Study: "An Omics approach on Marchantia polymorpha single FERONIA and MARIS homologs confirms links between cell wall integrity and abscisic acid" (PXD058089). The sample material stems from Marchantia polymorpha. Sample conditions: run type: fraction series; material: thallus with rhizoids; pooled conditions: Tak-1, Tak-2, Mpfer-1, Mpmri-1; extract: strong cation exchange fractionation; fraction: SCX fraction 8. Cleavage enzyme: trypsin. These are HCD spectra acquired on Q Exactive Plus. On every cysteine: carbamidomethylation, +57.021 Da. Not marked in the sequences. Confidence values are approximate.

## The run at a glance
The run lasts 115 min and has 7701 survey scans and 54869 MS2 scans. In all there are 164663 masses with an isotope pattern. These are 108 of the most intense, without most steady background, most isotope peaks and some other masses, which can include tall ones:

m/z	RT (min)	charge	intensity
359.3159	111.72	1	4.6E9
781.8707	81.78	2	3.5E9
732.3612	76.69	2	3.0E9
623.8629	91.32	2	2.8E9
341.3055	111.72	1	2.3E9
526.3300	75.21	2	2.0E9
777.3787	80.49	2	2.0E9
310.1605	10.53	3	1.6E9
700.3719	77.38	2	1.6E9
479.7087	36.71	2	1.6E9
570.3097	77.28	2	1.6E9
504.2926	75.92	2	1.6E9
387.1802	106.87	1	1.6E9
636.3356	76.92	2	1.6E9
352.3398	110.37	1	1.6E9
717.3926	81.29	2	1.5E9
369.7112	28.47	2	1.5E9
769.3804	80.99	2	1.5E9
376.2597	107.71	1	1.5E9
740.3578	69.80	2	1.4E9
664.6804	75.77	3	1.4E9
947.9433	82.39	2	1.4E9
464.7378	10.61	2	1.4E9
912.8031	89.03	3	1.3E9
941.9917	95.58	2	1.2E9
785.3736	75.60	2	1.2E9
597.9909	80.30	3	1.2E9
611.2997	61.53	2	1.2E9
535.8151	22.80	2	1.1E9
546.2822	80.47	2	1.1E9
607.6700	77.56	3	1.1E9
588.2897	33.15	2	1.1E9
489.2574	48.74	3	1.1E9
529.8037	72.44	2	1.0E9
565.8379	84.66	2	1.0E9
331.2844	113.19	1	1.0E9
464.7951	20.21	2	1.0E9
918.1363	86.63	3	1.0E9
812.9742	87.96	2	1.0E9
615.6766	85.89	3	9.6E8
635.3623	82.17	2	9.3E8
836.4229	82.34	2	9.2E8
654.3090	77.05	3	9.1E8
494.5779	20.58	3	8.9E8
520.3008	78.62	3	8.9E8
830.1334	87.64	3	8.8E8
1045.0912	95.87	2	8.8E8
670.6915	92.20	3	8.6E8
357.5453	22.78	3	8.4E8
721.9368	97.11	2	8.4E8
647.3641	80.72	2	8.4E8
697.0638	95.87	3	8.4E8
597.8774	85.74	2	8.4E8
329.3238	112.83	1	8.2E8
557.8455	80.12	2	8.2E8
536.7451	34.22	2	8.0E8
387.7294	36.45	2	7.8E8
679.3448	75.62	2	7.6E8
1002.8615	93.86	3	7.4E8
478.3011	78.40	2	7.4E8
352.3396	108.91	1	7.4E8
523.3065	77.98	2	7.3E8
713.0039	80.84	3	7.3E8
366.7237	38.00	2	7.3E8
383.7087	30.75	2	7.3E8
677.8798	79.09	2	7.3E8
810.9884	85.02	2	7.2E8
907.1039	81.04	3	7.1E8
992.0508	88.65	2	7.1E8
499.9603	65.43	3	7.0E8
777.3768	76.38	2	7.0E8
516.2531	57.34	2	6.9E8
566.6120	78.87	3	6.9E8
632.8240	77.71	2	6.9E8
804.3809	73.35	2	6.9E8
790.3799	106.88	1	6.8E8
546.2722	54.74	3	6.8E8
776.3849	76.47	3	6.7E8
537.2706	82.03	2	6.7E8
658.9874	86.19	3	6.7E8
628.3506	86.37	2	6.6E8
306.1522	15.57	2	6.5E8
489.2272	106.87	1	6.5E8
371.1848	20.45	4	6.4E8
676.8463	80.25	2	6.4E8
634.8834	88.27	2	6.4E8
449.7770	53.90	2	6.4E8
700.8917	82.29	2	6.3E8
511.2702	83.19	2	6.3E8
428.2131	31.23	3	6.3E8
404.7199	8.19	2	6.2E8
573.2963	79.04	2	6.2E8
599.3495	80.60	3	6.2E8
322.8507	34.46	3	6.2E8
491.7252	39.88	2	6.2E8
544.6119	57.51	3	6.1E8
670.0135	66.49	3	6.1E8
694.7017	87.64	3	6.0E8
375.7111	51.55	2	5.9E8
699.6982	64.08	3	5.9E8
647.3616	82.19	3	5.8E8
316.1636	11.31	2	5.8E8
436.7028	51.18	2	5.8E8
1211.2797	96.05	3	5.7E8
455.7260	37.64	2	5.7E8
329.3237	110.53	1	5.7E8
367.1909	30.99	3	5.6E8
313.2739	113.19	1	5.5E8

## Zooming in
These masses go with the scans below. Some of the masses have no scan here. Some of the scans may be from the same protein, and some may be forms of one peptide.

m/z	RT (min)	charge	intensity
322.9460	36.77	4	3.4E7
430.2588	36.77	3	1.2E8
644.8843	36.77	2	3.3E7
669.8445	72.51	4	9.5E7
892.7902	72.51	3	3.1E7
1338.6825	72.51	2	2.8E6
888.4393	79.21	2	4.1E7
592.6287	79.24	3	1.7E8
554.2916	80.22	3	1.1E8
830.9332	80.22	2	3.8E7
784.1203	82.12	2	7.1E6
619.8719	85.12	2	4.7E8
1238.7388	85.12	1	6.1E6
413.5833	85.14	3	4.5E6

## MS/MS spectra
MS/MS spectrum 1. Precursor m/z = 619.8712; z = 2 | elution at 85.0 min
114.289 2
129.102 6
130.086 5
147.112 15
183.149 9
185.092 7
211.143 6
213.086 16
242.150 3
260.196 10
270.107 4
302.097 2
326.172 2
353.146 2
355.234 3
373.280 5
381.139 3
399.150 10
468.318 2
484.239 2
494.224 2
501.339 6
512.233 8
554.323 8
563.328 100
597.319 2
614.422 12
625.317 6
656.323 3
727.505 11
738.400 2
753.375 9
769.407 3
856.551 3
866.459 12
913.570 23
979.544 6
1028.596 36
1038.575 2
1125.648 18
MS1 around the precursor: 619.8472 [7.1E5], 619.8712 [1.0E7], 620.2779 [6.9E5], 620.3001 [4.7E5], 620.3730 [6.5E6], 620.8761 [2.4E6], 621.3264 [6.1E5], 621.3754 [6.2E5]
Ranking:
  IPDGEILQIIK [0.99]
Assignments: y1 +K at 147.11; y2 +I at 260.20; y3 +I at 373.28; y4 +Q at 501.34; y5 +L at 614.42; y6 +I at 727.51; y7 +E at 856.55; y8 +G at 913.57; y9 +D at 1028.60; y10 +P at 1125.65; y10²⁺ at 563.33; b2 +IP at 211.14; b3 +D at 326.17; b5 +GE at 512.23; b6 +I at 625.32; b7 +L at 738.40; b8 +Q at 866.46; b9 +I at 979.54; y1-H2O at 129.10; y1-NH3 at 130.09; y10-H2O²⁺ at 554.32; b5-H2O at 494.22; a2 at 183.15; a5 at 484.24; a6 at 597.32; int. PD-CO at 185.09; int. PD at 213.09; int. LQ at 242.15; int. PDG at 270.11; int. DGE at 302.10; int. ILQ at 355.23; int. PDGE at 399.15; int. ILQI at 468.32

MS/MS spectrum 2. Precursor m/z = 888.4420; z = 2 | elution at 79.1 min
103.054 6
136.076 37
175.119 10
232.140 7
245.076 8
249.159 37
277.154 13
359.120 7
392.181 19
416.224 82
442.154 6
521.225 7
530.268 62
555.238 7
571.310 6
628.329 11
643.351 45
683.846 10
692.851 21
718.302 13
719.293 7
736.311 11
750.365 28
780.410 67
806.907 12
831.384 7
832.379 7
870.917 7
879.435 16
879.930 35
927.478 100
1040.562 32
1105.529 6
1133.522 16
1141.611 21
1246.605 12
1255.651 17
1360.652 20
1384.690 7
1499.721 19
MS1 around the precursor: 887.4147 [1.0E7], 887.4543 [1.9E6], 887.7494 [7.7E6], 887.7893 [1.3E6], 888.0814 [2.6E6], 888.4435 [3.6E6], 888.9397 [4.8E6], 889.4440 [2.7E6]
Ranking:
  YLDENTIFHLNPSGR [0.99]
Assignments: y1 +R at 175.12; y2 +G at 232.14; y4 +PS at 416.22; y5 +N at 530.27; y6 +L at 643.35; y7 +H at 780.41; y8 +F at 927.48; y9 +I at 1040.56; y10 +T at 1141.61; y10²⁺ at 571.31; y11 +N at 1255.65; y11²⁺ at 628.33; y12 +E at 1384.69; y12²⁺ at 692.85; y13 +D at 1499.72; y13²⁺ at 750.37; y14²⁺ +L at 806.91; b2 +YL at 277.15; b3 +D at 392.18; b4 +E at 521.23; b6 +NT at 736.31; b9 +IFH at 1133.52; b10 +L at 1246.61; b11 +N at 1360.65; y12-H2O²⁺ at 683.85; b6-H2O at 718.30; b6-NH3 at 719.29; b7-H2O at 831.38; a2 at 249.16; a9 at 1105.53; prec-H2O²⁺ at 879.44; prec-NH3²⁺ at 879.93; int. DE at 245.08; int. DEN at 359.12; immonium Y at 136.08

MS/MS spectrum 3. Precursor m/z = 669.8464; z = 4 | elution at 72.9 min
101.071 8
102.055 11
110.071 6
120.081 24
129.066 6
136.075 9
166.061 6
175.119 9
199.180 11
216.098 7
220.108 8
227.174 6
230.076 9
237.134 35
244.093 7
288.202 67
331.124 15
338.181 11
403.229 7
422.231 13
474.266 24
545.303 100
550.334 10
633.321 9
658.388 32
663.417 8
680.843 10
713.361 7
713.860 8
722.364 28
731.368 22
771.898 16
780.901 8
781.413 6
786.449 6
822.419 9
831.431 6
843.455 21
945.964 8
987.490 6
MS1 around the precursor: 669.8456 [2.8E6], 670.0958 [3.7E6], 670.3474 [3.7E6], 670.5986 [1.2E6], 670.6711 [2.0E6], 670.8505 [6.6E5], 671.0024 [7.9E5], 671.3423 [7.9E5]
Ranking:
  VHTVLISTQHDETVTNDQIAADLR [0.99]
Assignments: y1 +R at 175.12; y2 +L at 288.20; y3 +D at 403.23; y4 +A at 474.27; y5 +A at 545.30; y6 +I at 658.39; y7 +Q at 786.45; b2 +VH at 237.13; b3 +T at 338.18; b5 +VL at 550.33; b6 +I at 663.42; b12²⁺ at 680.84; b13²⁺ +T at 731.37; b14²⁺ +V at 780.90; b15²⁺ +T at 831.43; b17²⁺ +ND at 945.96; b13-H2O²⁺ at 722.36; b14-H2O²⁺ at 771.90; b15-H2O²⁺ at 822.42; int. LI-CO at 199.18; int. TN at 216.10; int. LI at 227.17; int. ND at 230.08; int. DQ at 244.09; int. TND at 331.12; immonium Q at 101.07; immonium E at 102.06; immonium H at 110.07

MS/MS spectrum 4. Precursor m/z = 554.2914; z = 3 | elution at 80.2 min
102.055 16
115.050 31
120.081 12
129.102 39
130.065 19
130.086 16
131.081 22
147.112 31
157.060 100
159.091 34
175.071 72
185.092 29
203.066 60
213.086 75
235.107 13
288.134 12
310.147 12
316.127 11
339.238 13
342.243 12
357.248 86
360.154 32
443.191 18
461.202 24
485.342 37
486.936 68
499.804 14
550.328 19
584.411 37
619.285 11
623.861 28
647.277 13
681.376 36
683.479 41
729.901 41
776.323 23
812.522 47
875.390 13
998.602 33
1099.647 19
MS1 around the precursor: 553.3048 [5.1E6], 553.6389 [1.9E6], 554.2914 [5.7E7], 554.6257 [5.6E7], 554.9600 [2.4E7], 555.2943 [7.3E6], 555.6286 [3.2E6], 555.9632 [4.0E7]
Ranking:
  SDPDFTWEVVKPLK [0.99]
Assignments: y1 +K at 147.11; y3 +PL at 357.25; y4 +K at 485.34; y5 +V at 584.41; y6 +V at 683.48; y6²⁺ at 342.24; y7 +E at 812.52; y8 +W at 998.60; y8²⁺ at 499.80; y9 +T at 1099.65; y9²⁺ at 550.33; y10²⁺ +F at 623.86; y11²⁺ +D at 681.38; y12²⁺ +P at 729.90; y12³⁺ at 486.94; b2 +SD at 203.07; y1-H2O at 129.10; y1-NH3 at 130.09; y3-H2O at 339.24; a2 at 175.07; int. DP-CO at 185.09; int. DP at 213.09; int. TW at 288.13; int. WE at 316.13; int. PDF at 360.15; int. PDFT at 461.20; int. PDFTW at 647.28; int. PDFTWE at 776.32; immonium E at 102.06; immonium F at 120.08; immonium W at 159.09

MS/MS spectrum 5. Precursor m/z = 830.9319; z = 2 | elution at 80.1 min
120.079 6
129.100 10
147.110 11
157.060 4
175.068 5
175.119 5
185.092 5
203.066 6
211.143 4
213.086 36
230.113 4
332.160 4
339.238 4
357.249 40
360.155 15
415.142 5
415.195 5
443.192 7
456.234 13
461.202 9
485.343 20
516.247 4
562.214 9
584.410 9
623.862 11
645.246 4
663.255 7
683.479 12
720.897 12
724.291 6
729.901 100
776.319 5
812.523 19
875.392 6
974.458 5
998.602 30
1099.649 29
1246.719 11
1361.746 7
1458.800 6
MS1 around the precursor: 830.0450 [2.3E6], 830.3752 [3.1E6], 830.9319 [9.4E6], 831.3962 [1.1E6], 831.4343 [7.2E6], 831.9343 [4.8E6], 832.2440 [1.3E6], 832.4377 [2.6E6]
Same neutral mass as scan 4, at another charge and at about the same time. Shared peaks include that scan's y4, y5, y6, y7, y8, y9, y10²⁺ and y12²⁺.
Ranking:
  SDPDFTWEVVKPLK [0.99]
Assignments: y1 +K at 147.11; y3 +PL at 357.25; y4 +K at 485.34; y5 +V at 584.41; y6 +V at 683.48; y7 +E at 812.52; y8 +W at 998.60; y9 +T at 1099.65; y10 +F at 1246.72; y10²⁺ at 623.86; y11 +D at 1361.75; y12 +P at 1458.80; y12²⁺ at 729.90; b2 +SD at 203.07; b4 +PD at 415.14; b5 +F at 562.21; b6 +T at 663.26; y3-H2O at 339.24; y12-H2O²⁺ at 720.90; b6-H2O at 645.25; a2 at 175.07; int. DP-CO at 185.09; int. PL at 211.14; int. DP at 213.09; int. PDF at 360.16; int. WEV at 415.20; int. PDFT at 461.20; int. TWEV at 516.25; int. PDFTWE at 776.32; immonium F at 120.08

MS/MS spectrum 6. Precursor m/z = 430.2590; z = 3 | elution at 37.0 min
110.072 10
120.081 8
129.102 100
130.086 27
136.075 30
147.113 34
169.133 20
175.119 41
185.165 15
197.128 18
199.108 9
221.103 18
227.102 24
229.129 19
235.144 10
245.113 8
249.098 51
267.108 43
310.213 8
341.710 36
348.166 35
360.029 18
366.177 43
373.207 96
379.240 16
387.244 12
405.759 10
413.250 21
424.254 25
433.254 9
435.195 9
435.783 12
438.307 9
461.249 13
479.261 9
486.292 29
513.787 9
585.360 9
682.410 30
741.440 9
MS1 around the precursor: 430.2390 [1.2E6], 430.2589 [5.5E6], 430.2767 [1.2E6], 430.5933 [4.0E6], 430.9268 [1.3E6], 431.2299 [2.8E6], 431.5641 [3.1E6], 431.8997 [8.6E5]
Ranking:
  EHVIKPVIPEK [0.99]
Assignments: y1 +K at 147.11; y3 +PE at 373.21; y4 +I at 486.29; y5 +V at 585.36; y6 +P at 682.41; y6²⁺ at 341.71; y7²⁺ +K at 405.76; y10³⁺ +HVI at 387.24; b2 +EH at 267.11; b3 +V at 366.18; b4 +I at 479.26; y1-H2O at 129.10; y1-NH3 at 130.09; b2-H2O at 249.10; b3-H2O at 348.17; b4-H2O at 461.25; prec-H2O³⁺ at 424.25; int. PV-CO at 169.13; int. PV at 197.13; int. PE-CO at 199.11; int. PE at 227.10; int. PVI at 310.21; int. VIKP at 438.31; immonium H at 110.07

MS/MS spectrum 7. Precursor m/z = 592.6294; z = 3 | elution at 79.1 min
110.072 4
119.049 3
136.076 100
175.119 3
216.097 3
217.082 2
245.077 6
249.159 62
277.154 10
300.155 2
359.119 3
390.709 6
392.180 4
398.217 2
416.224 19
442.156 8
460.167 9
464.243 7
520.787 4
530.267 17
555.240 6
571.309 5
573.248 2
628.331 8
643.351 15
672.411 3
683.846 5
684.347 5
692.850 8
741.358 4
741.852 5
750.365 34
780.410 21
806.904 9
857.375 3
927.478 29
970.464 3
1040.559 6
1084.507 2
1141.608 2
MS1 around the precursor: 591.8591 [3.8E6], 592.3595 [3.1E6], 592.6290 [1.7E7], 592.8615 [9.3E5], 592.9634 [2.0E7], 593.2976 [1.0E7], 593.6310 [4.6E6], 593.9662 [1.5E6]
The same neutral mass as scan 2, in a different charge state and at about the same time. Recurring here: scan 2's y8, y9, y10, y10²⁺, y11²⁺, y12²⁺, y13²⁺ and y14²⁺.
Ranking:
  YLDENTIFHLNPSGR [0.99]
Assignments: y1 +R at 175.12; y4 +PSG at 416.22; y5 +N at 530.27; y6 +L at 643.35; y7 +H at 780.41; y7²⁺ at 390.71; y8 +F at 927.48; y8²⁺ at 464.24; y9 +I at 1040.56; y9²⁺ at 520.79; y10 +T at 1141.61; y10²⁺ at 571.31; y11²⁺ +N at 628.33; y12²⁺ +E at 692.85; y13²⁺ +D at 750.37; y14²⁺ +L at 806.90; b2 +YL at 277.15; b3 +D at 392.18; y4-H2O at 398.22; y12-H2O²⁺ at 683.85; y13-H2O²⁺ at 741.36; y13-NH3²⁺ at 741.85; a2 at 249.16; int. NT at 216.10; int. DE-CO at 217.08; int. DE at 245.08; int. DEN at 359.12; int. DENT at 460.17; immonium H at 110.07; immonium Y at 136.08; y12-H2O²⁺ iso1 at 684.35

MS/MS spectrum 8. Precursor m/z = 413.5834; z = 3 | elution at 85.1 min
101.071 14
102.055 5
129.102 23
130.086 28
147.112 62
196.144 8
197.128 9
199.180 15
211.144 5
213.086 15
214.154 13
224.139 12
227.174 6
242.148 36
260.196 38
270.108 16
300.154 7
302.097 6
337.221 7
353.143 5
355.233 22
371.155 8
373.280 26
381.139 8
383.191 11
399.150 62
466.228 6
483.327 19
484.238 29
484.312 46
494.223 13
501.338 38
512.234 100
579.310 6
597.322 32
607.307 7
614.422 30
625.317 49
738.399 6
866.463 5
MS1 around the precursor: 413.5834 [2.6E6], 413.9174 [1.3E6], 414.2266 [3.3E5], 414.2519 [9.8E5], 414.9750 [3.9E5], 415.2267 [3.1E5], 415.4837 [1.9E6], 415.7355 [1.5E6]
Same neutral mass as scan 1, at another charge and at about the same time. Recurring here: that scan's b6, b7, b8, y1, y2, y3, y4 and y5.
Ranking:
  IPDGEILQIIK [0.98]
Assignments: y1 +K at 147.11; y2 +I at 260.20; y3 +I at 373.28; y4 +Q at 501.34; y5 +L at 614.42; b2 +IP at 211.14; b4 +DG at 383.19; b5 +E at 512.23; b6 +I at 625.32; b7 +L at 738.40; b8 +Q at 866.46; y1-H2O at 129.10; y1-NH3 at 130.09; y4-H2O at 483.33; y4-NH3 at 484.31; b5-H2O at 494.22; b6-H2O at 607.31; a5 at 484.24; a6 at 597.32; int. IL-CO at 199.18; int. PD at 213.09; int. LQ-CO at 214.15; int. IL at 227.17; int. LQ at 242.15; int. PDG at 270.11; int. GEI at 300.15; int. DGE at 302.10; int. ILQ at 355.23; int. PDGE at 399.15; immonium Q at 101.07; immonium E at 102.06

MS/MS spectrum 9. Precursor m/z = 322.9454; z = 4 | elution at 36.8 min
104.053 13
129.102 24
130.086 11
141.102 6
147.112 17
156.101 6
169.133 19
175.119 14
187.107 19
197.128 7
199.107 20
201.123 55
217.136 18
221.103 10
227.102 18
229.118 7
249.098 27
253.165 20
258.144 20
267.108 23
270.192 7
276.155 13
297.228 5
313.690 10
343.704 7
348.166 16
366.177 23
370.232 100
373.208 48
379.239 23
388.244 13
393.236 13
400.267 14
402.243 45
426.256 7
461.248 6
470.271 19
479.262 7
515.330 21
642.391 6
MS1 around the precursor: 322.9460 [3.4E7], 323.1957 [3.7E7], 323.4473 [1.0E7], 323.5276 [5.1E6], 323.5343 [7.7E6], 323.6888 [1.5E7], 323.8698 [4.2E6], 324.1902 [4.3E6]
The same neutral mass as scan 6, at another charge and at about the same time. Recurring here: scan 6's b2, b3, b4, y1 and y3.
Ranking:
  EHVIKPVIPEK [0.99]
Assignments: y1 +K at 147.11; y2 +E at 276.16; y3 +P at 373.21; y3²⁺ at 187.11; b2 +EH at 267.11; b3 +V at 366.18; b4 +I at 479.26; b7²⁺ +KPV at 402.24; y1-H2O at 129.10; y1-NH3 at 130.09; y2-H2O at 258.14; b2-H2O at 249.10; b3-H2O at 348.17; b4-H2O at 461.25; b6-H2O²⁺ at 343.70; b7-H2O²⁺ at 393.24

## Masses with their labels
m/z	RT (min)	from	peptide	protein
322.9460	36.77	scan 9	EHVIKPVIPEK	S-adenosylmethionine synthase (A0A2R6VYI4)
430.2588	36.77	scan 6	EHVIKPVIPEK	S-adenosylmethionine synthase (A0A2R6VYI4)
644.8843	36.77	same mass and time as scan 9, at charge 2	EHVIKPVIPEK	S-adenosylmethionine synthase (A0A2R6VYI4)
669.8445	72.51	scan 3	VHTVLISTQHDETVTNDQIAADLR	S-adenosylmethionine synthase (A0A2R6VYI4)
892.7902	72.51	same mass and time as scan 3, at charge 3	VHTVLISTQHDETVTNDQIAADLR	S-adenosylmethionine synthase (A0A2R6VYI4)
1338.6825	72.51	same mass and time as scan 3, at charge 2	VHTVLISTQHDETVTNDQIAADLR	S-adenosylmethionine synthase (A0A2R6VYI4)
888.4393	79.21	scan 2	YLDENTIFHLNPSGR	S-adenosylmethionine synthase (A0A2R6VYI4)
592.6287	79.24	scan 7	YLDENTIFHLNPSGR	S-adenosylmethionine synthase (A0A2R6VYI4)
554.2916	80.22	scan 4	SDPDFTWEVVKPLK	S-adenosylmethionine synthase (A0A2R6VYI4)
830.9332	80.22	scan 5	SDPDFTWEVVKPLK	S-adenosylmethionine synthase (A0A2R6VYI4)
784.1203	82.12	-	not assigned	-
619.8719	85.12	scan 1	IPDGEILQIIK	S-adenosylmethionine synthase (A0A2R6VYI4)
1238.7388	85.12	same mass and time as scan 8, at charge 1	IPDGEILQIIK	S-adenosylmethionine synthase (A0A2R6VYI4)
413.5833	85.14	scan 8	IPDGEILQIIK	S-adenosylmethionine synthase (A0A2R6VYI4)

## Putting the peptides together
- Scans 1, 2, 3, 4, 5, 6, 7, 8 and 9: 5 peptides of S-adenosylmethionine synthase (MARPO_0657s0001, A0A2R6VYI4). These scans cover residues 188-237, 328-338 and 374-387 of its 393 residues.